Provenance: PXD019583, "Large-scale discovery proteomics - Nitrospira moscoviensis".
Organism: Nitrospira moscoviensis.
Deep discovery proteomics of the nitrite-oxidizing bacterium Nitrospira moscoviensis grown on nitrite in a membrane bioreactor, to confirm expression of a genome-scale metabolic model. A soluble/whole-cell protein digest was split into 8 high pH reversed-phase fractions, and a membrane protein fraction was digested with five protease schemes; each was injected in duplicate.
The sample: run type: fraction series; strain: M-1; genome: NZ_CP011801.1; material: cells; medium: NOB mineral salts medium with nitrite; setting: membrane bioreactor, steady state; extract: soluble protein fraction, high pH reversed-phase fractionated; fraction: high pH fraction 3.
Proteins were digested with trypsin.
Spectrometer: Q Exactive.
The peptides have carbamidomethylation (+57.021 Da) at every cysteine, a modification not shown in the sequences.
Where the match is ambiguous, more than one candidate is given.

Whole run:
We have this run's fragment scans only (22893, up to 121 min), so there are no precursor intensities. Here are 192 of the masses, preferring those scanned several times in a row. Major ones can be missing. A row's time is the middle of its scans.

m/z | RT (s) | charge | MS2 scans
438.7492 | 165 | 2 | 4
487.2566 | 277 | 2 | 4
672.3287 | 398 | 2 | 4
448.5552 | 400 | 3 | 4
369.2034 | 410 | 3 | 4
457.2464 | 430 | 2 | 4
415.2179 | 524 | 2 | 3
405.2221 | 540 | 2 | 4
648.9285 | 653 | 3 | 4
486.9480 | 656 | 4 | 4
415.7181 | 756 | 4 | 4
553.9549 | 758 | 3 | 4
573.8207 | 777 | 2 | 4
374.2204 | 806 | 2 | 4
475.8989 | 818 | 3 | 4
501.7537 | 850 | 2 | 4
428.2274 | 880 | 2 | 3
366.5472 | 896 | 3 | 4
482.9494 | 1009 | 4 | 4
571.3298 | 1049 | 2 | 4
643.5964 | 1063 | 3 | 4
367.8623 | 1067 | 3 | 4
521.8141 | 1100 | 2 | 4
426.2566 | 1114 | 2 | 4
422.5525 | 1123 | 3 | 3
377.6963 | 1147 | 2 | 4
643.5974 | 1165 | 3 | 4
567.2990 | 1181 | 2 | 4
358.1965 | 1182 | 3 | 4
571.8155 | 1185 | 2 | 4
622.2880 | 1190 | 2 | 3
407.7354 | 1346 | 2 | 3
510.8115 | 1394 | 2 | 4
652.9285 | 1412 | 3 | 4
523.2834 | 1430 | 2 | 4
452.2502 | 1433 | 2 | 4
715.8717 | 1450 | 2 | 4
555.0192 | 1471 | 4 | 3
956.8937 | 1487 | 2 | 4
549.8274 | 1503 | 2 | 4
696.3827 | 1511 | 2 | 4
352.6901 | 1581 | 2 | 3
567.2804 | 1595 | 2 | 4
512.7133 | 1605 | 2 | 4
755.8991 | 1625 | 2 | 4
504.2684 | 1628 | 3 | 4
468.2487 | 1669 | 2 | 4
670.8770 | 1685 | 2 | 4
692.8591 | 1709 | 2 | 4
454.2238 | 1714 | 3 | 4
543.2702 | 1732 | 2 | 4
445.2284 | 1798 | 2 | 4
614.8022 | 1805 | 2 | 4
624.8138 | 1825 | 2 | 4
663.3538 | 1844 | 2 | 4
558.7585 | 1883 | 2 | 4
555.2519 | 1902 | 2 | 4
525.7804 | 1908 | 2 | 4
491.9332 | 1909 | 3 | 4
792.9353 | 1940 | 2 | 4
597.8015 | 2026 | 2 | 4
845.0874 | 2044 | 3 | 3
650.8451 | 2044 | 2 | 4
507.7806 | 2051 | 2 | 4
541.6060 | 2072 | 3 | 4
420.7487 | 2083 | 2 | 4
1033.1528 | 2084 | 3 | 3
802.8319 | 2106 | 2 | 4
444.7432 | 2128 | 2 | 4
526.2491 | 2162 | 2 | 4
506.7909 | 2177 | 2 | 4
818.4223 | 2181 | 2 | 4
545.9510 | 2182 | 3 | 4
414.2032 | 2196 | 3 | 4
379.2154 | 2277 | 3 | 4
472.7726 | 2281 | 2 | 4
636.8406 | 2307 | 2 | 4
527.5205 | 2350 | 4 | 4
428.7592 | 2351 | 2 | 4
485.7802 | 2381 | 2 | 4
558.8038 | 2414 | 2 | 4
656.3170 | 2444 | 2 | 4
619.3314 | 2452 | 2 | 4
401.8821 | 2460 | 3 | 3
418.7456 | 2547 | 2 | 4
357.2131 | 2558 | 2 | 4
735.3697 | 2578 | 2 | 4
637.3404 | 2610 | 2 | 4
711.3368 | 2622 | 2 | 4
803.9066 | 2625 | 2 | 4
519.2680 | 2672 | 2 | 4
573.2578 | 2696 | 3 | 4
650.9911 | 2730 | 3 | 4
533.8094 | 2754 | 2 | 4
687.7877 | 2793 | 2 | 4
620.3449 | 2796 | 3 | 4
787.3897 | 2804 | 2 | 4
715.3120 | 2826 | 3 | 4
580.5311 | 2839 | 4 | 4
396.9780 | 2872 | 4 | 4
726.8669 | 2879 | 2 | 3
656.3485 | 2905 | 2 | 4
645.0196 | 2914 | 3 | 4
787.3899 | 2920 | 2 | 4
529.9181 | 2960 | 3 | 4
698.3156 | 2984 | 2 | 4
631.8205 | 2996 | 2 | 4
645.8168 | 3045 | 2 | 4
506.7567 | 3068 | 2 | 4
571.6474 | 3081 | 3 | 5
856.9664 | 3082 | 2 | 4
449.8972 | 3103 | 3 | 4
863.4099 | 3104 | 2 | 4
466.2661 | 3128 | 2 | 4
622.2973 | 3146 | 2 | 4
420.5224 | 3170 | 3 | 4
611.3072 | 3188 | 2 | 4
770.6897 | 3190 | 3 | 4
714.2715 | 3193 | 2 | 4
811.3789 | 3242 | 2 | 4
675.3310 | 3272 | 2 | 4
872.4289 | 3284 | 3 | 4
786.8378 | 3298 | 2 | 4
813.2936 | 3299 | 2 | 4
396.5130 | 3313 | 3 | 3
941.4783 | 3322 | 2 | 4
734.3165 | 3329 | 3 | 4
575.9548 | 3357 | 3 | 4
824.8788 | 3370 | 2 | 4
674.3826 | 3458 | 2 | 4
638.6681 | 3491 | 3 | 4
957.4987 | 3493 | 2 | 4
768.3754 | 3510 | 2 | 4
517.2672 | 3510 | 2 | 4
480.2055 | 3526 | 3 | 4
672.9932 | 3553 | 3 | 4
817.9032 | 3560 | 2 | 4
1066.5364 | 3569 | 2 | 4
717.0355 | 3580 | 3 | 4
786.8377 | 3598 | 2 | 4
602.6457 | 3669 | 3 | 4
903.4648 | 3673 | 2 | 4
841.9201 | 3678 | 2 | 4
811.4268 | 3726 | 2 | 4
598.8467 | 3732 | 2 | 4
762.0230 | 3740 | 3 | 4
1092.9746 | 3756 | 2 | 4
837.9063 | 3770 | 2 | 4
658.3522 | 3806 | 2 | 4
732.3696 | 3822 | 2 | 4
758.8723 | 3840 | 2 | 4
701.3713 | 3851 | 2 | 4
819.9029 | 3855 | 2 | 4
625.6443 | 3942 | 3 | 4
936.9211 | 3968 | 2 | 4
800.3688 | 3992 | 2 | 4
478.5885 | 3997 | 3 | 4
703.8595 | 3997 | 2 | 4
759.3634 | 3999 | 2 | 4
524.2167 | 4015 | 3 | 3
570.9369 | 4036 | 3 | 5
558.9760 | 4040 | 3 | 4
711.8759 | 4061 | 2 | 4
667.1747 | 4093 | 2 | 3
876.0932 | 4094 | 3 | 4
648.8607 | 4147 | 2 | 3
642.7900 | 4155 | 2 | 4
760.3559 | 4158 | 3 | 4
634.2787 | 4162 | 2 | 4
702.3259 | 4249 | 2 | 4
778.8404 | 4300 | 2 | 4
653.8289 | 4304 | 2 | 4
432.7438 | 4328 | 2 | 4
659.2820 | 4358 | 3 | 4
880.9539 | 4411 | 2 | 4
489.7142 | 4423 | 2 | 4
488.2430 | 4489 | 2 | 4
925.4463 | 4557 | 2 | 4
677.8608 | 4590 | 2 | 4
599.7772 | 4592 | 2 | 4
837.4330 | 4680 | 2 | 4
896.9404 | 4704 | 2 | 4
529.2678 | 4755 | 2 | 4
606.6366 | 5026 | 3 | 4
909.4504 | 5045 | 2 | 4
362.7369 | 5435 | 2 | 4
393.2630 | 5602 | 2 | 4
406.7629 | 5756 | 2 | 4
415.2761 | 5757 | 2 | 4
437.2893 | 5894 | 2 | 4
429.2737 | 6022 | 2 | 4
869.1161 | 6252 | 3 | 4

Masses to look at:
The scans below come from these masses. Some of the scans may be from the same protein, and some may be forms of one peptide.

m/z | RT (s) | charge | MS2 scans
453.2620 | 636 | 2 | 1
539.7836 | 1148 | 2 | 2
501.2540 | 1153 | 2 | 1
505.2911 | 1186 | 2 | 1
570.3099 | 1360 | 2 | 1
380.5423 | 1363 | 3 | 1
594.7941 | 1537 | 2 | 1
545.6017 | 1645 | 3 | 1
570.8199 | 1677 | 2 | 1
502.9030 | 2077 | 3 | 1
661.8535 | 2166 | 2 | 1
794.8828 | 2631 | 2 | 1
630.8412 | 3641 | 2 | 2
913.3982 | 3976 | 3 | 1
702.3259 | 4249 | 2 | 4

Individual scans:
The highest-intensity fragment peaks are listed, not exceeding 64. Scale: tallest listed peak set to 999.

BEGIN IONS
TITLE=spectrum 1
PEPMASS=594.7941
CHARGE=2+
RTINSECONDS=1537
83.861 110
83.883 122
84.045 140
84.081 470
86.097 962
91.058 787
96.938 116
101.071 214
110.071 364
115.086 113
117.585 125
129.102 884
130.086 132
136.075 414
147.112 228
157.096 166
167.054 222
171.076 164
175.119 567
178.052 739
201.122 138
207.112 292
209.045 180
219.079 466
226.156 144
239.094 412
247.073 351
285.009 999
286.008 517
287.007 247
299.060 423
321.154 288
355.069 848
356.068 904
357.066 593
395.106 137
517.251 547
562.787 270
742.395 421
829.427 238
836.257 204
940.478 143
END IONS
First choice: DMISPKPMNR
Estimated probability: 90%
Ion assignments:
84.081  Imm-K-NH3
86.097  Imm-L/I
175.119  y(1)+
219.079  a(2)+
247.073  b(2)+
517.251  y(4)+
742.395  y(6)+
829.427  y(7)+

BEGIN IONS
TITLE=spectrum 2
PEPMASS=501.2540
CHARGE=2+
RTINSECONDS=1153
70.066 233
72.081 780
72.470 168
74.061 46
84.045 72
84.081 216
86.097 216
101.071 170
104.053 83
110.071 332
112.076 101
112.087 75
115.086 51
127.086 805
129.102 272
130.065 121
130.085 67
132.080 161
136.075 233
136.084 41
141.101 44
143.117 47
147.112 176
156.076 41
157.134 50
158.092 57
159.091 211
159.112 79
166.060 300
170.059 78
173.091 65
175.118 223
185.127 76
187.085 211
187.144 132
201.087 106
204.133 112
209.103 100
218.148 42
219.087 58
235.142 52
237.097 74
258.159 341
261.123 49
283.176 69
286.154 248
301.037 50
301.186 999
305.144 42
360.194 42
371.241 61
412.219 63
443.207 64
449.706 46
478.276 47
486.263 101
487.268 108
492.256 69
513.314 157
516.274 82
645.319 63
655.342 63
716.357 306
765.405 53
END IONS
First choice: VWAESQPGK
Estimated probability: 99%
Ion assignments:
70.066  Imm-P
72.081  Imm-V
84.045  Imm-E-H2O
84.081  Imm-K-NH3
101.071  Imm-Q
129.102  y(1)-H2O+
130.085  y(1)-NH3+
147.112  y(1)+
159.091  Imm-W
204.133  y(2)+
258.159  a(2)+
283.176  y(3)-H2O+
286.154  b(2)+
301.186  y(3)+
412.219  y(4)-NH3+
443.207  y(8)-NH3++
516.274  y(5)+
645.319  y(6)+
716.357  y(7)+

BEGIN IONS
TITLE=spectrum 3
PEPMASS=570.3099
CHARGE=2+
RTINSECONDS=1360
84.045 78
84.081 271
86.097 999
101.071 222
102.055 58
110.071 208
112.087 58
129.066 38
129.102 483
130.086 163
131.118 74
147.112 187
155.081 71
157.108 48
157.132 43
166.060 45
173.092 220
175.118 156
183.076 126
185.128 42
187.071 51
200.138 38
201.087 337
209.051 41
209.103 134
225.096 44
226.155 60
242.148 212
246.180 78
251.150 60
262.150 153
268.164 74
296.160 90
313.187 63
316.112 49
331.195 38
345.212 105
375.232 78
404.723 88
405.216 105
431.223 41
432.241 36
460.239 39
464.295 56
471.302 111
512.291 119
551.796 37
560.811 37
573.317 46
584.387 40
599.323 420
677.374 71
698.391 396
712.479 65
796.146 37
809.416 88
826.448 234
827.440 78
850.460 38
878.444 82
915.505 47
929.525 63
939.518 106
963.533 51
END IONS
First choice: EALQVSHLSR
Estimated probability: 99%
Ion assignments:
84.045  Imm-E-H2O
86.097  Imm-L/I
101.071  Imm-Q
102.055  a(1)+
110.071  Imm-H
112.087  Imm-R-NH3
157.108  y(1)-H2O+
157.132  internal AL-CO
173.092  a(2)+
175.118  y(1)+
183.076  b(2)-H2O+
185.128  internal AL
201.087  b(2)+
225.096  internal SH
242.148  internal LQ
251.150  internal HL
262.150  y(2)+
296.160  b(3)-H2O+
313.187  internal ALQ
375.232  y(3)+
404.723  y(7)-H2O++
405.216  y(7)-NH3++
431.223  b(8)-NH3++
512.291  y(4)+
599.323  y(5)+
698.391  y(6)+
809.416  y(7)-NH3+
826.448  y(7)+

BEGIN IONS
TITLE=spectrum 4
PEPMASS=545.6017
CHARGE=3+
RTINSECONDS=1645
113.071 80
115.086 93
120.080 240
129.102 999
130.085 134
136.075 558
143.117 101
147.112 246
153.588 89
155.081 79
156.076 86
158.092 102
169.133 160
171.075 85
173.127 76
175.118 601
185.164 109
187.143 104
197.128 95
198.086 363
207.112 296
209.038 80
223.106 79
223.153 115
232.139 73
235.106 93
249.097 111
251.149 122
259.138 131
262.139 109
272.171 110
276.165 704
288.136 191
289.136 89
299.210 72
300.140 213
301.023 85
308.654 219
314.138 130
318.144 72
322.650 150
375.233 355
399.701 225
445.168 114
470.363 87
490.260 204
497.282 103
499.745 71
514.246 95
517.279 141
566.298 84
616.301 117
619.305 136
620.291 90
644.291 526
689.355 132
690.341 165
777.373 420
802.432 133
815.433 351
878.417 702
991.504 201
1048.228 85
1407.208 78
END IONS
First choice: KAFCHITSAEDVTR
Estimated probability: 99%
Ion assignments:
120.080  Imm-F
158.092  y(1)-NH3+
175.118  y(1)+
259.138  y(2)-NH3+
276.165  y(2)+
314.138  b(5)-NH3++
322.650  b(5)++
375.233  y(3)+
490.260  y(4)+
499.745  b(9)-H2O++
616.301  a(5)+
619.305  y(5)+
644.291  b(5)+
690.341  y(6)+
777.373  y(7)+
878.417  y(8)+
991.504  y(9)+

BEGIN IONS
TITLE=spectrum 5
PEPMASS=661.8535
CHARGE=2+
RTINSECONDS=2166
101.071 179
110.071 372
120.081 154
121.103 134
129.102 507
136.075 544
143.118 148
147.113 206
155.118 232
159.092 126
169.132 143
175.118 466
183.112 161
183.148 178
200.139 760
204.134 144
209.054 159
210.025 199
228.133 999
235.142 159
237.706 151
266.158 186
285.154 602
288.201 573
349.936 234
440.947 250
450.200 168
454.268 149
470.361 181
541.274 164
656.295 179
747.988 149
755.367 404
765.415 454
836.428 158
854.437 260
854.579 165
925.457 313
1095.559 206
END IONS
First choice: NLGLAVVDEQHK
Estimated probability: 99%
Ion assignments:
101.071  Imm-Q
110.071  Imm-H
129.102  y(1)-H2O+
147.113  y(1)+
200.139  a(2)+
228.133  b(2)+
266.158  y(2)-H2O+
285.154  b(3)+
541.274  y(4)+
656.295  y(5)+
755.367  y(6)+
765.415  b(8)-NH3+
836.428  y(7)-H2O+
854.437  y(7)+
925.457  y(8)+
1095.559  y(10)+

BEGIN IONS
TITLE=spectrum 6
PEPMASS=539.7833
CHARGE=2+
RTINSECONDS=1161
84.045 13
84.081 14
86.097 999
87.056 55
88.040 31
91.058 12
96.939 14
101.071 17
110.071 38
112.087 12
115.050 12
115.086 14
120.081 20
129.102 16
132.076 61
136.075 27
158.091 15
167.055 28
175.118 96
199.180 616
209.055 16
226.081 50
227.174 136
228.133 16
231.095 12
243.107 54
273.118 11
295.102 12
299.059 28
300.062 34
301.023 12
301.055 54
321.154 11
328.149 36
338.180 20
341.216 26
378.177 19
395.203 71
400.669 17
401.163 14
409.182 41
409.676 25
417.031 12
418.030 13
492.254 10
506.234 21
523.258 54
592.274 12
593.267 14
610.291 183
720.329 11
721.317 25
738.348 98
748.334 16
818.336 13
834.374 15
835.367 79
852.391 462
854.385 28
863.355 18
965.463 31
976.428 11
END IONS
First choice: LINQSQGYR
Estimated probability: 99%
Ion assignments:
84.045  Imm-Q-NH3
86.097  Imm-L/I
87.056  Imm-N
101.071  Imm-Q
112.087  Imm-R-NH3
136.075  Imm-Y
158.091  y(1)-NH3+
175.118  y(1)+
199.180  a(2)+
227.174  b(2)+
228.133  internal IN
243.107  internal NQ
273.118  internal SQG
321.154  y(2)-NH3+
338.180  y(2)+
341.216  b(3)+
378.177  y(3)-NH3+
395.203  y(3)+
506.234  y(4)-NH3+
523.258  y(4)+
592.274  y(5)-H2O+
593.267  y(5)-NH3+
610.291  y(5)+
721.317  y(6)-NH3+
738.348  y(6)+
834.374  y(7)-H2O+
835.367  y(7)-NH3+
852.391  y(7)+

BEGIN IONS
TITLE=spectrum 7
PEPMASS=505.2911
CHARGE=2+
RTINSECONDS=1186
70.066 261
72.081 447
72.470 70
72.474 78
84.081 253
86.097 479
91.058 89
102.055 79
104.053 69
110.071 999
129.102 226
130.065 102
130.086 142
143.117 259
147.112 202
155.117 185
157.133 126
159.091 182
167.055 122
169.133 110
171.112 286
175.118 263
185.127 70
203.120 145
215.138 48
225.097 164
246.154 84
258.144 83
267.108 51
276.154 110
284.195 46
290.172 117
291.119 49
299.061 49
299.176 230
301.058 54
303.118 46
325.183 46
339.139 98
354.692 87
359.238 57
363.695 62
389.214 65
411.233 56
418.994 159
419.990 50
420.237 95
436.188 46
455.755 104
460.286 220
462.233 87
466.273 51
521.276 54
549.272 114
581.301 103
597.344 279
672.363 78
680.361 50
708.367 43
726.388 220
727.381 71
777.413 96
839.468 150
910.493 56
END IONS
First choice: VALEHTIAR
Estimated probability: 99%
Ion assignments:
72.081  Imm-V
86.097  Imm-L/I
102.055  Imm-E
110.071  Imm-H
143.117  a(2)+
157.133  internal AL-CO
171.112  b(2)+
175.118  y(1)+
185.127  internal AL
215.138  internal TI
246.154  y(2)+
267.108  internal EH
284.195  b(3)+
290.172  y(5)-H2O++
299.176  y(5)++
354.692  y(6)-H2O++
359.238  y(3)+
363.695  y(6)++
411.233  y(7)-H2O++
420.237  y(7)++
455.755  y(8)++
460.286  y(4)+
597.344  y(5)+
708.367  y(6)-H2O+
726.388  y(6)+
839.468  y(7)+
910.493  y(8)+
Likely interfering peptide: HSNPLWEK [z=2] - y(1)+ 147.112, b(2)+ 225.097, y(2)+ 276.154, b(3)+ 339.139, b(4)+ 436.188, y(3)+ 462.233, b(5)+ 549.272, y(5)+ 672.363

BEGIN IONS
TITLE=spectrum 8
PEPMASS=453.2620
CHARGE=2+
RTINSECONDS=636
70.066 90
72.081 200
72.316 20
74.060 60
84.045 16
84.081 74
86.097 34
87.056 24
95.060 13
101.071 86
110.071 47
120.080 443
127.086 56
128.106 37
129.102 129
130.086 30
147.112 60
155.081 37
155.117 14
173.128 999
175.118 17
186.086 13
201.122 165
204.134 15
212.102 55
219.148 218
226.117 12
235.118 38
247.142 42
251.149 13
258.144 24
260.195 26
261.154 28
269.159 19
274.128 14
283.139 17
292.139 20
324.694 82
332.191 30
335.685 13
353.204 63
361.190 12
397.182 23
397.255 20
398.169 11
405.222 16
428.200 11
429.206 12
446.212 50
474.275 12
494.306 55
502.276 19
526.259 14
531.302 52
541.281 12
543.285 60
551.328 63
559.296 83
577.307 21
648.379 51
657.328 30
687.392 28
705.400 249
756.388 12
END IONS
First choice: TVGPGPHLK
Estimated probability: 99%
Ion assignments:
70.066  Imm-P
72.081  Imm-V
74.060  a(1)+
84.081  Imm-K-NH3
86.097  Imm-L/I
110.071  Imm-H
127.086  internal GP-CO
129.102  y(1)-H2O+
130.086  y(1)-NH3+
147.112  y(1)+
155.081  internal GP
173.128  a(2)+
201.122  b(2)+
212.102  internal GPG
235.118  internal PH
251.149  internal HL
258.144  b(3)+
260.195  y(2)+
292.139  internal GPH
324.694  y(6)++
353.204  y(7)++
397.255  y(3)+
405.222  internal GPHL
494.306  y(4)+
502.276  internal PGPHL
551.328  y(5)+
648.379  y(6)+
705.400  y(7)+

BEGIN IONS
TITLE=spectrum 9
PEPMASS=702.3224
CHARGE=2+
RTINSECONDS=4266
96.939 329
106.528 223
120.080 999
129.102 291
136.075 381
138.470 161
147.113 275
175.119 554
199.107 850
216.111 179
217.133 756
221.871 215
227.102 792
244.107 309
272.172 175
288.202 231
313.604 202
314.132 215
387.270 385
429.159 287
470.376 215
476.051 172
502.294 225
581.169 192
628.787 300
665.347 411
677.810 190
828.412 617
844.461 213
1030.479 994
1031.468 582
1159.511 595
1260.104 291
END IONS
First choice: FPESDYYDVLR
Estimated probability: 99%
Ion assignments:
120.080  Imm-F
136.075  Imm-Y
175.119  y(1)+
199.107  internal PE-CO
217.133  a(2)+
227.102  internal PE
288.202  y(2)+
314.132  internal PES
387.270  y(3)+
429.159  internal PESD
502.294  y(4)+
628.787  y(10)++
665.347  y(5)+
828.412  y(6)+
1030.479  y(8)+
1159.511  y(9)+

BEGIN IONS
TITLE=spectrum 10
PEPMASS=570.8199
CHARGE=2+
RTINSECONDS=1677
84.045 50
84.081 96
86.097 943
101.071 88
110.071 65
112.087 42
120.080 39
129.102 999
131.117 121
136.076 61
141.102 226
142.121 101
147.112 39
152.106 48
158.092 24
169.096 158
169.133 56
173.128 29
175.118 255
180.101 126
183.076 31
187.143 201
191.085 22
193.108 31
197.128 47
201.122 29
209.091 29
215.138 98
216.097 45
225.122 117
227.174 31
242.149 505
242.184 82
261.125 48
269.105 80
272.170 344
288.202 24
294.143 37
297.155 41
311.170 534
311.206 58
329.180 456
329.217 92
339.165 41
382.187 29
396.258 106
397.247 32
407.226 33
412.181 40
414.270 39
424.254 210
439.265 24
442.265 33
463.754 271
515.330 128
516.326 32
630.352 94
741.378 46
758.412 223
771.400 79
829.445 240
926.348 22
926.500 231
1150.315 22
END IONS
First choice: LTPAQDQVIR
Estimated probability: 99%
Ion assignments:
84.045  Imm-Q-NH3
86.097  Imm-L/I
101.071  Imm-Q
112.087  Imm-R-NH3
158.092  y(1)-NH3+
175.118  y(1)+
187.143  a(2)+
197.128  b(2)-H2O+
215.138  b(2)+
288.202  y(2)+
297.155  internal PAQ
412.181  internal PAQD
463.754  y(8)++
515.330  y(4)+
630.352  y(5)+
758.412  y(6)+
829.445  y(7)+
926.500  y(8)+

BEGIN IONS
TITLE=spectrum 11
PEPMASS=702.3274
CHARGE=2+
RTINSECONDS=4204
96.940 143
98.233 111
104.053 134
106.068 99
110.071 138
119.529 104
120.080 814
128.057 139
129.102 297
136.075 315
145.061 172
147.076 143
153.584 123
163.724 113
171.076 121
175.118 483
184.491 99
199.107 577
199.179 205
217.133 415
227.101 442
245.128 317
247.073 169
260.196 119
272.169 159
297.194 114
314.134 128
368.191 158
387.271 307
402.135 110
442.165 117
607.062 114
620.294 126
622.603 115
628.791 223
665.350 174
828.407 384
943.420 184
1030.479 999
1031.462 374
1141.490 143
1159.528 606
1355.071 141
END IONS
The same precursor as scan 9. Shared peaks include scan 9's y(1)+, y(3)+, y(5)+, y(8)+, y(9)+ and y(10)++.
First choice: FPESDYYDVLR
Estimated probability: 99%
Ion assignments:
120.080  Imm-F
136.075  Imm-Y
175.118  y(1)+
199.107  internal PE-CO
217.133  a(2)+
227.101  internal PE
245.128  b(2)+
314.134  internal PES
387.271  y(3)+
628.791  y(10)++
665.350  y(5)+
1030.479  y(8)+
1159.528  y(9)+

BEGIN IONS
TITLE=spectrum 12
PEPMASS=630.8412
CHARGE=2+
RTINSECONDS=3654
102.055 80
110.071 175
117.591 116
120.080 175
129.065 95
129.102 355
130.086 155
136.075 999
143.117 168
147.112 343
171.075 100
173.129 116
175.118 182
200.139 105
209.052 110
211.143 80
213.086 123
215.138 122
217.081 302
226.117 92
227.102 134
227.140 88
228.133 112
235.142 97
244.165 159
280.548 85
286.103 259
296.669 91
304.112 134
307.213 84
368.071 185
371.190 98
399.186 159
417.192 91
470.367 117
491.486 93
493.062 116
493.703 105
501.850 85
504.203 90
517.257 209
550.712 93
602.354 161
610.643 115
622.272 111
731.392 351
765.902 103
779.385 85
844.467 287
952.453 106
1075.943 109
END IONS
First choice: TDSLIELTVNR
Estimated probability: 99%
Ion assignments:
102.055  Imm-E
175.118  y(1)+
217.081  b(2)+
286.103  b(3)-H2O+
304.112  b(3)+
399.186  b(4)-H2O+
417.192  b(4)+
602.354  y(5)+
731.392  y(6)+
844.467  y(7)+

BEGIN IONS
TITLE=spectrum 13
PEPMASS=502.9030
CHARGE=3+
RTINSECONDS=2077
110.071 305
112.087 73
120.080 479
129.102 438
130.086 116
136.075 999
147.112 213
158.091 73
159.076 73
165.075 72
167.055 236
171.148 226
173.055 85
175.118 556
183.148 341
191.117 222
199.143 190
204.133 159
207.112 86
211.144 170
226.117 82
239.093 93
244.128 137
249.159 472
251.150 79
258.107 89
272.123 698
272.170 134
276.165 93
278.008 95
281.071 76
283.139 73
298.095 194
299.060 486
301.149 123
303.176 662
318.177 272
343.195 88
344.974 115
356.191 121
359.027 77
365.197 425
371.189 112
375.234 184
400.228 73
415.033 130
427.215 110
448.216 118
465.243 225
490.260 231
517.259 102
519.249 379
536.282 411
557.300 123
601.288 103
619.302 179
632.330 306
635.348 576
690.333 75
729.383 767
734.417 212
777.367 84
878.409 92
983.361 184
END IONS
Against scan 4, the neutral mass is about 128.10 Da lighter. Shared peaks include scan 4's y(1)+, y(2)+, y(3)+, y(4)+, y(5)+, y(6)+, y(7)+ and y(8)+.
First choice: AFCHITSAEDVTR
Estimated probability: 99%
Ion assignments:
110.071  Imm-H
112.087  Imm-R-NH3
120.080  Imm-F
158.091  y(1)-NH3+
175.118  y(1)+
191.117  a(2)+
276.165  y(2)+
301.149  y(5)-H2O++
375.234  y(3)+
490.260  y(4)+
601.288  y(5)-H2O+
619.302  y(5)+
690.333  y(6)+
777.367  y(7)+
878.409  y(8)+
Likely interfering peptide: GDVVVAFNGK [z=2] - y(1)+ 147.112, b(2)+ 173.055, y(2)+ 204.133, b(3)+ 272.123, y(3)+ 318.177, b(4)+ 371.189, y(4)+ 465.243, y(5)+ 536.282, y(6)+ 635.348, y(7)+ 734.417

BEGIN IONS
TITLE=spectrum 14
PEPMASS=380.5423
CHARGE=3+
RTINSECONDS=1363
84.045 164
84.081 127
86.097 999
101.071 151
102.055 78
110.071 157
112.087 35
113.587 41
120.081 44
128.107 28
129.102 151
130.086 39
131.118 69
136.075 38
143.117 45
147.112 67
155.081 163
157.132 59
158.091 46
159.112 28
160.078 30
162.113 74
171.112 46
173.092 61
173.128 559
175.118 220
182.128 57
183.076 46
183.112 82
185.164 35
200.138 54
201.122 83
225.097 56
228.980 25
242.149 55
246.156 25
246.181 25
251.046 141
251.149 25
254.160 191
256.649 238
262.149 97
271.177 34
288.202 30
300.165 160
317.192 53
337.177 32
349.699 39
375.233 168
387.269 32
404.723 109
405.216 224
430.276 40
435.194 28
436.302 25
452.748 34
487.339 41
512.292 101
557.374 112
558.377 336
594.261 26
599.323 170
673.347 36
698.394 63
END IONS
The same neutral mass as scan 3, in a different charge state and at about the same time. The peaks in common include scan 3's y(1)+, y(2)+, y(3)+, y(4)+, y(5)+ and y(6)+.
First choice: EALQVSHLSR
Estimated probability: 99%
Ion assignments:
84.045  Imm-E-H2O
86.097  Imm-L/I
101.071  Imm-Q
102.055  a(1)+
110.071  Imm-H
112.087  Imm-R-NH3
158.091  y(1)-NH3+
173.092  a(2)+
173.128  internal LS-CO
175.118  y(1)+
183.076  b(2)-H2O+
183.112  internal LS-H2O
201.122  internal LS
225.097  internal SH
242.149  internal LQ
251.149  internal HL
256.649  y(4)++
262.149  y(2)+
300.165  y(5)++
349.699  y(6)++
375.233  y(3)+
404.723  y(7)-H2O++
405.216  y(7)-NH3++
512.292  y(4)+
599.323  y(5)+
698.394  y(6)+

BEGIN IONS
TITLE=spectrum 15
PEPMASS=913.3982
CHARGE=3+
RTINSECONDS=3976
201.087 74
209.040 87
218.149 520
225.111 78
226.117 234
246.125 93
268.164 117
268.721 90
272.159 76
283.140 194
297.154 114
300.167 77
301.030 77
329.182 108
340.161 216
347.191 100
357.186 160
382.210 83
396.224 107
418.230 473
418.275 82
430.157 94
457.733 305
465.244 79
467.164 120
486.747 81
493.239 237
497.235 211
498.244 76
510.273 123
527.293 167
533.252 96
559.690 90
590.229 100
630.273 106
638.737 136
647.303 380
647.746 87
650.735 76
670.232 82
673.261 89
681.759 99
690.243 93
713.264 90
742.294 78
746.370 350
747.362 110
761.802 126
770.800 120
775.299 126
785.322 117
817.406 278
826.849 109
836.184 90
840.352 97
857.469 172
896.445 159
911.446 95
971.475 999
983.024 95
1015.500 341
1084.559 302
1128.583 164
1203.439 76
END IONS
First choice: none found

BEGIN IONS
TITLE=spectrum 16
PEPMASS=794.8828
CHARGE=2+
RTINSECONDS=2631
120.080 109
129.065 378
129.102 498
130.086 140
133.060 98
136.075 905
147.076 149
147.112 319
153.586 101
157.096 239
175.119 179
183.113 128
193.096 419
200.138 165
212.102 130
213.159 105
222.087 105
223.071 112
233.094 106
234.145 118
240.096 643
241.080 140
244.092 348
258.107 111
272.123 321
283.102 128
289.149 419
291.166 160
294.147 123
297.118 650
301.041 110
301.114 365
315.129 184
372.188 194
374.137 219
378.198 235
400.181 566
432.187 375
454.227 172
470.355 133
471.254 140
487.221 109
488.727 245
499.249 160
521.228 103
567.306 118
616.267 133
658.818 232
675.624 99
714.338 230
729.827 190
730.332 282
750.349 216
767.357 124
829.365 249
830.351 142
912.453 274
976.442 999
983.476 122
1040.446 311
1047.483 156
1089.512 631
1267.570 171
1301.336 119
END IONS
First choice: unidentified

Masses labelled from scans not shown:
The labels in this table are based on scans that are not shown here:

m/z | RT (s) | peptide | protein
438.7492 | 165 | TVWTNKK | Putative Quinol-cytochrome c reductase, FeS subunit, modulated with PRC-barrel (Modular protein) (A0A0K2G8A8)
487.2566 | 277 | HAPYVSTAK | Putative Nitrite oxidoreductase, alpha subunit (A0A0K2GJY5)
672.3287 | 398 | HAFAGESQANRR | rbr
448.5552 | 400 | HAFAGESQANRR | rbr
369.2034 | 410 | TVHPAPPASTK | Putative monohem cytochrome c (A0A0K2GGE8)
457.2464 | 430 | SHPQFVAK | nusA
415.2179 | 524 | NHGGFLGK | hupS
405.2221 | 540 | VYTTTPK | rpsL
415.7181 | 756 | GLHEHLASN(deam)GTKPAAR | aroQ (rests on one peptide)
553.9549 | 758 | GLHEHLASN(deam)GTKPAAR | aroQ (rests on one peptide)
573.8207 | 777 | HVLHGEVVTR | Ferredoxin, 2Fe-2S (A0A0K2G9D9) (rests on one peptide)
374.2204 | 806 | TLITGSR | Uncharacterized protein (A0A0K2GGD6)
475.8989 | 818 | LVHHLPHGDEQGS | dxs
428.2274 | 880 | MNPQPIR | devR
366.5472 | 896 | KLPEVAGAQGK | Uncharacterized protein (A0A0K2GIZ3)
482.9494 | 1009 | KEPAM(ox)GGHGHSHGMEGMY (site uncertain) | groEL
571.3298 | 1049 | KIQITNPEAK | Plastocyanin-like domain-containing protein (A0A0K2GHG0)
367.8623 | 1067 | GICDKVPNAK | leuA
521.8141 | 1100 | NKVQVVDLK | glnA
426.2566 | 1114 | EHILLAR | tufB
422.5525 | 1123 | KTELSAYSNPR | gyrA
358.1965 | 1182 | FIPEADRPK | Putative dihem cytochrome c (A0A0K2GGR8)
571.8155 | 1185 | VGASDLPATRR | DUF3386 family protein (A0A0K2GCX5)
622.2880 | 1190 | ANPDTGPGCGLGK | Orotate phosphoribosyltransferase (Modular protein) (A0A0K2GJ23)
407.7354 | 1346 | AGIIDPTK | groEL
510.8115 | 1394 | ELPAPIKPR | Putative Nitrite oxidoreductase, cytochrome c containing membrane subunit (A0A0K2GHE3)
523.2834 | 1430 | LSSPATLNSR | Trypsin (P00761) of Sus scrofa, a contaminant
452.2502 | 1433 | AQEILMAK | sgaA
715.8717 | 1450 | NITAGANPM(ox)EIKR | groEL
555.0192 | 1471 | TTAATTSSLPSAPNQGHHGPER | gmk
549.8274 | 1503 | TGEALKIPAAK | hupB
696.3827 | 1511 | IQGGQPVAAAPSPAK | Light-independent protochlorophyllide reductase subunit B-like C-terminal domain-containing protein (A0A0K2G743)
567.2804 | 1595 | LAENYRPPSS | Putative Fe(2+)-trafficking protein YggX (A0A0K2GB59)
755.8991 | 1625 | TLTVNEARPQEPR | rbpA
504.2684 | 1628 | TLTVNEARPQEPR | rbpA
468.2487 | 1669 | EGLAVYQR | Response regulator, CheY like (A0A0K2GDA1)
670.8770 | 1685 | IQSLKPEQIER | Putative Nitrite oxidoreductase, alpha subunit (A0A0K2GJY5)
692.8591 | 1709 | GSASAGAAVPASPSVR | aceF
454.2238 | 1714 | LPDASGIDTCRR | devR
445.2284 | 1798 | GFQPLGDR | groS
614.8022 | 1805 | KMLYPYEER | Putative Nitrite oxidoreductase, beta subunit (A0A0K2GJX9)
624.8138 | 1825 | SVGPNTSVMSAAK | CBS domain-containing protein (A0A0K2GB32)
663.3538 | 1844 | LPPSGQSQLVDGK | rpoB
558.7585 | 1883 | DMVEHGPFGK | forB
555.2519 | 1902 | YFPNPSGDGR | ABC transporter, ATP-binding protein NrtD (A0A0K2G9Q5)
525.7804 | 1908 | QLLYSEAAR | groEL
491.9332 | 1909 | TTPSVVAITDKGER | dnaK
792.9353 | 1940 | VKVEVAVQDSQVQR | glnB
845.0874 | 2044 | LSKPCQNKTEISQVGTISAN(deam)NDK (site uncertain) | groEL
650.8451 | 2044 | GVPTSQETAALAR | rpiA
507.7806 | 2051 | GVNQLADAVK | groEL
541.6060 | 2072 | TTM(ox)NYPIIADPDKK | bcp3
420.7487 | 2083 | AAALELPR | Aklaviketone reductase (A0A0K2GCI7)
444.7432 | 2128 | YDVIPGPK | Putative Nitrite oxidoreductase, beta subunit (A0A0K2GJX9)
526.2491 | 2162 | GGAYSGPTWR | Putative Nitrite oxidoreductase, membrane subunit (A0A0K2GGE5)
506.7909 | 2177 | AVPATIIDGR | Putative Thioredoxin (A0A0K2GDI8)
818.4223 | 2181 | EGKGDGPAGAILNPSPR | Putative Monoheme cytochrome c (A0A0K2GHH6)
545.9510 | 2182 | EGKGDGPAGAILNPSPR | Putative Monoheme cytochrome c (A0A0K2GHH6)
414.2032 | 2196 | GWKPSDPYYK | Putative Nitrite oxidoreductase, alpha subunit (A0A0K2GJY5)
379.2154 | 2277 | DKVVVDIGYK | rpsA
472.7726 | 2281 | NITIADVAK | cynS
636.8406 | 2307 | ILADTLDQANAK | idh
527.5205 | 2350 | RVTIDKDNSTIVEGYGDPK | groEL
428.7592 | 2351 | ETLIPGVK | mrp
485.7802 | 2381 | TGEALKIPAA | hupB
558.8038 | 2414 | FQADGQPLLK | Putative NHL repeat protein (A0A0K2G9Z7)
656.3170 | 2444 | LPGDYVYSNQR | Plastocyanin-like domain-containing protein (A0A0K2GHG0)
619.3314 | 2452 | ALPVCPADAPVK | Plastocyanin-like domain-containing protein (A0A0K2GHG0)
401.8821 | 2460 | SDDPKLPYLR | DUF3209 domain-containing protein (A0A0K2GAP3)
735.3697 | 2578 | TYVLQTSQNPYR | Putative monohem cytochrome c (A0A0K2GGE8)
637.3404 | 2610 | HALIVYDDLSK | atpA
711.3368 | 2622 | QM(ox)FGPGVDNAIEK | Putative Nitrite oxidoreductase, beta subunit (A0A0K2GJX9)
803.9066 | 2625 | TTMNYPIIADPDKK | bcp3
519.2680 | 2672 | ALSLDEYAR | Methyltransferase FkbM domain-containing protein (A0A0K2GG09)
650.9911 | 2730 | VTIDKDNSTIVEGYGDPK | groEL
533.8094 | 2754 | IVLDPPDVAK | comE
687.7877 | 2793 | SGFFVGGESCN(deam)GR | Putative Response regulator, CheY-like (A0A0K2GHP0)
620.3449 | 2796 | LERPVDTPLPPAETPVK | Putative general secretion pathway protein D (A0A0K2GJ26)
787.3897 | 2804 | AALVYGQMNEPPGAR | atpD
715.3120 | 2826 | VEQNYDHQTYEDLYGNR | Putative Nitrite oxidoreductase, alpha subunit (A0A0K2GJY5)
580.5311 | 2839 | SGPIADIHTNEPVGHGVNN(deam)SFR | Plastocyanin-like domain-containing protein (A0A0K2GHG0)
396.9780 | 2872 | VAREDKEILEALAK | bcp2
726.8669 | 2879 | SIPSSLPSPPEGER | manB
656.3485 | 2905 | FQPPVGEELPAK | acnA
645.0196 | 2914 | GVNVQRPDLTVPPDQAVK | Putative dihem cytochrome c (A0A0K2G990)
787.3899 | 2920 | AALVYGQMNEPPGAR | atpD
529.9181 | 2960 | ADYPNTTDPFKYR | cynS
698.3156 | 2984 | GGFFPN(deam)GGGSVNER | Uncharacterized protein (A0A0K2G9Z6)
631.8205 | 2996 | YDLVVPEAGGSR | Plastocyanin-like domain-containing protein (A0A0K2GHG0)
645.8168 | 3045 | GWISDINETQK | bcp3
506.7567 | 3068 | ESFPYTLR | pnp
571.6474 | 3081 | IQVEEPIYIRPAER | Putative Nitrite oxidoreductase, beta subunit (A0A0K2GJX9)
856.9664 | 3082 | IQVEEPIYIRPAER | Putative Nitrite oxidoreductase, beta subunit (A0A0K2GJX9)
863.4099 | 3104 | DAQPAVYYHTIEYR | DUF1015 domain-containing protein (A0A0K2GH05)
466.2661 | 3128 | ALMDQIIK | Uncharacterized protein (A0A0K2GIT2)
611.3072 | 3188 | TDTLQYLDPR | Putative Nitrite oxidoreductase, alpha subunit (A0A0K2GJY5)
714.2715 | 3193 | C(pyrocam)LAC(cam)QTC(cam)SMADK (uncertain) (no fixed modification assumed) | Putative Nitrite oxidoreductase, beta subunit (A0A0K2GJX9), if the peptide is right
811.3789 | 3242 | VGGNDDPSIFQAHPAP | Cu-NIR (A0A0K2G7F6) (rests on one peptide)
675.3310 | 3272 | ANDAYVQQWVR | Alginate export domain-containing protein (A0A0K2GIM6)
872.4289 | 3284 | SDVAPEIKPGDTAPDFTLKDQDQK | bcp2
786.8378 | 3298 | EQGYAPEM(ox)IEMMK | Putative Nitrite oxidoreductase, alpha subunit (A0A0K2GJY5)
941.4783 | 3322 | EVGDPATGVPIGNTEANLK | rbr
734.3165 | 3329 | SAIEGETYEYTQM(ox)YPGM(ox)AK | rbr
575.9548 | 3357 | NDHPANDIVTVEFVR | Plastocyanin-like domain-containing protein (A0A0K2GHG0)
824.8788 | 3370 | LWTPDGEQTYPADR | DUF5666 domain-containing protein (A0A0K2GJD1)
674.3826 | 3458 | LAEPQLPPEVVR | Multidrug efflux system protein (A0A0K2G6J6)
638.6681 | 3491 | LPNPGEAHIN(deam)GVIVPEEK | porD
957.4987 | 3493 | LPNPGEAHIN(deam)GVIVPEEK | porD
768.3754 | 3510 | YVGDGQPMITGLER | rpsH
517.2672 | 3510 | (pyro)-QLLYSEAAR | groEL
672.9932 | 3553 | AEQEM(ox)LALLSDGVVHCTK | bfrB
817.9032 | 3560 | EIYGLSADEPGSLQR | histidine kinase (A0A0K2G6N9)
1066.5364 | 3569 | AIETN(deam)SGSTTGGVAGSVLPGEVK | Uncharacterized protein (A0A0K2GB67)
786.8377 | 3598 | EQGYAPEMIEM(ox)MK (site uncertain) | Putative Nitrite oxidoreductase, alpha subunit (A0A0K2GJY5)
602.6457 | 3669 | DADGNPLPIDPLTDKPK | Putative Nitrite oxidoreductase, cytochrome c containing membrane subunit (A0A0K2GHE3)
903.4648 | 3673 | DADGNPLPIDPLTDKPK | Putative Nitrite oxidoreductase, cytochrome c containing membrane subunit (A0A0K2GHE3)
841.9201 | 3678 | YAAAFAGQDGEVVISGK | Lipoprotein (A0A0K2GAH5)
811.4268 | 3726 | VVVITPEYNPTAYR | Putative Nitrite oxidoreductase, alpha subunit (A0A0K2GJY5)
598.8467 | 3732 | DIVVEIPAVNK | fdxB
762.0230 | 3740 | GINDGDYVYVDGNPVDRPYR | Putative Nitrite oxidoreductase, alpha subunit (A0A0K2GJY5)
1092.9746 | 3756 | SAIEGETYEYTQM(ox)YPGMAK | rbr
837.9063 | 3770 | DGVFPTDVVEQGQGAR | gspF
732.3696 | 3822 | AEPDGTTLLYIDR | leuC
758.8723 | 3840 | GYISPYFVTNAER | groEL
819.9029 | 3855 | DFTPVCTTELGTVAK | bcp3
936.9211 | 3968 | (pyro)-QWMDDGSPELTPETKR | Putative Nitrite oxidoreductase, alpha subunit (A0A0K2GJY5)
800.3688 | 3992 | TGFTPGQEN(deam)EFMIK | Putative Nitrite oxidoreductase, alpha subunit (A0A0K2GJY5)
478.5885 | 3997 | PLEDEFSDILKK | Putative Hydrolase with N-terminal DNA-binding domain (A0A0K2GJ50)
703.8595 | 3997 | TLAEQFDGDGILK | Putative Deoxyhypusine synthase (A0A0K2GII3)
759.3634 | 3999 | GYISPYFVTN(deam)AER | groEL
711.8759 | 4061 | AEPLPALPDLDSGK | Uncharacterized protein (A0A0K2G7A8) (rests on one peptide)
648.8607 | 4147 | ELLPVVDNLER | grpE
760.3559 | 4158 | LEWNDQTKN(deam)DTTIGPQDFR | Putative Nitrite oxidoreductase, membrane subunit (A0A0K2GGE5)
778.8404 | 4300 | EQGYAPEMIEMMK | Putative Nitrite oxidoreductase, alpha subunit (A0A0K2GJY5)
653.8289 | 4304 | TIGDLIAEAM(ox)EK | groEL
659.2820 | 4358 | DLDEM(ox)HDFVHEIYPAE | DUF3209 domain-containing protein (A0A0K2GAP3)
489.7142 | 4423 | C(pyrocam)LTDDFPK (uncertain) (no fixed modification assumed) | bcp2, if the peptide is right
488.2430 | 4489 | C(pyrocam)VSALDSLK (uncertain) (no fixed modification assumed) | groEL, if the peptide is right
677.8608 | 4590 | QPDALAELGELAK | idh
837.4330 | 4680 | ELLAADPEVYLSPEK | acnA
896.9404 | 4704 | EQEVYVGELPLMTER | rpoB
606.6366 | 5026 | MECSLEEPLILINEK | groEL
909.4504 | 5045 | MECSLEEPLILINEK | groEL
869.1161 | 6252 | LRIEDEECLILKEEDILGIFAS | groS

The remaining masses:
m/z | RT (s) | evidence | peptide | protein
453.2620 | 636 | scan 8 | TVGPGPHLK | hflK
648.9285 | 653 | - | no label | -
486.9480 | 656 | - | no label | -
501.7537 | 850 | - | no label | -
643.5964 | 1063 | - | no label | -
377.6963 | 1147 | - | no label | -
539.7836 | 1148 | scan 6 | LINQSQGYR | hflK
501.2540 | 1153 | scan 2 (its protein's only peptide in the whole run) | VWAESQPGK | histidine kinase (A0A0K2GAI2) (rests on one peptide)
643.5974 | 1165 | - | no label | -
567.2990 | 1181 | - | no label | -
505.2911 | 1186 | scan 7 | VALEHTIAR | Metanogen output domain-containing protein (A0A0K2GDR8)
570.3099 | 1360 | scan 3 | EALQVSHLSR | Metanogen output domain-containing protein (A0A0K2GDR8)
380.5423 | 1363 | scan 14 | EALQVSHLSR | Metanogen output domain-containing protein (A0A0K2GDR8)
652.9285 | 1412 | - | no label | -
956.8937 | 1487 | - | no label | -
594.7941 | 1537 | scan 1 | DMISPKPMNR | recG
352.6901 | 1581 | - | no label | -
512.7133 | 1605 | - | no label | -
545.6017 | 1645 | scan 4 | KAFCHITSAEDVTR | Putative beta-phosphoglucomutase (A0A0K2GA83)
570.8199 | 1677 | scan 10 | LTPAQDQVIR | recG
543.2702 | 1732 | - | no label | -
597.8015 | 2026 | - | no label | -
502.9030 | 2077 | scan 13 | AFCHITSAEDVTR | Putative beta-phosphoglucomutase (A0A0K2GA83)
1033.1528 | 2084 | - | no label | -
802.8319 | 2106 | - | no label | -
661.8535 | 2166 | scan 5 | NLGLAVVDEQHK | recG
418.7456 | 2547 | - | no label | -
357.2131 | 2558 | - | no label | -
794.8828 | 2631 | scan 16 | no label | -
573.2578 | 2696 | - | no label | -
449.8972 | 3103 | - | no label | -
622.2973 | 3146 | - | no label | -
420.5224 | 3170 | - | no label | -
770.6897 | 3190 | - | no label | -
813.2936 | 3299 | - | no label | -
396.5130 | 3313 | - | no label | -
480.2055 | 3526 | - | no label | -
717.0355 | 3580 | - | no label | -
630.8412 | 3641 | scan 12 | TDSLIELTVNR | BFN domain-containing protein (A0A0K2GB60)
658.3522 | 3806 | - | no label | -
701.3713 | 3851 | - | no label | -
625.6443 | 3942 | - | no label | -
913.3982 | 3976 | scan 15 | no label | -
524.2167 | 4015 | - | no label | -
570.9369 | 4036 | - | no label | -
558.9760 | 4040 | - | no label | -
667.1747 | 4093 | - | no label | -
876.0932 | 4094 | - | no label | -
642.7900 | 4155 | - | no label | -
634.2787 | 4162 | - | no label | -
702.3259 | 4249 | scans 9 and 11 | FPESDYYDVLR | ppnK
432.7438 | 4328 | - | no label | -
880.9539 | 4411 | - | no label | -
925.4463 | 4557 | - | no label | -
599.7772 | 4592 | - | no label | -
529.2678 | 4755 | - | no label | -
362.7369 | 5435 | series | probably an ethoxylated polymer, one of a series 44.026 Da apart in neutral mass | -
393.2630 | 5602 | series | probably an ethoxylated polymer, one of a series 44.026 Da apart in neutral mass | -
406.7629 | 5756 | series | probably an ethoxylated polymer, one of a series 44.026 Da apart in neutral mass | -
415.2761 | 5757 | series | probably an ethoxylated polymer, one of a series 44.026 Da apart in neutral mass | -
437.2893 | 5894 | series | probably an ethoxylated polymer, one of a series 44.026 Da apart in neutral mass | -
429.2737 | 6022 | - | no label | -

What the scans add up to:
- Scans 1, 5 and 10: 3 peptides of ATP-dependent DNA helicase RecG (recG, A0A0K2G9Y6). These scans cover residues 394-403, 408-417 and 515-526 of its 832 residues.
- Scans 3, 7 and 14: 2 peptides of Metanogen output domain-containing protein (NITMOv2_2681, A0A0K2GDR8). These scans cover residues 66-75 and 143-151 of its 180 residues.
- Scans 4 and 13: 2 peptides of Putative beta-phosphoglucomutase (NITMOv2_1428, A0A0K2GA83). These scans cover residues 128-141 of its 228 residues.
- Scans 6 and 8: 2 peptides of Protein HflK (hflK, A0A0K2GI56). These scans cover residues 72-80 and 234-242 of its 343 residues.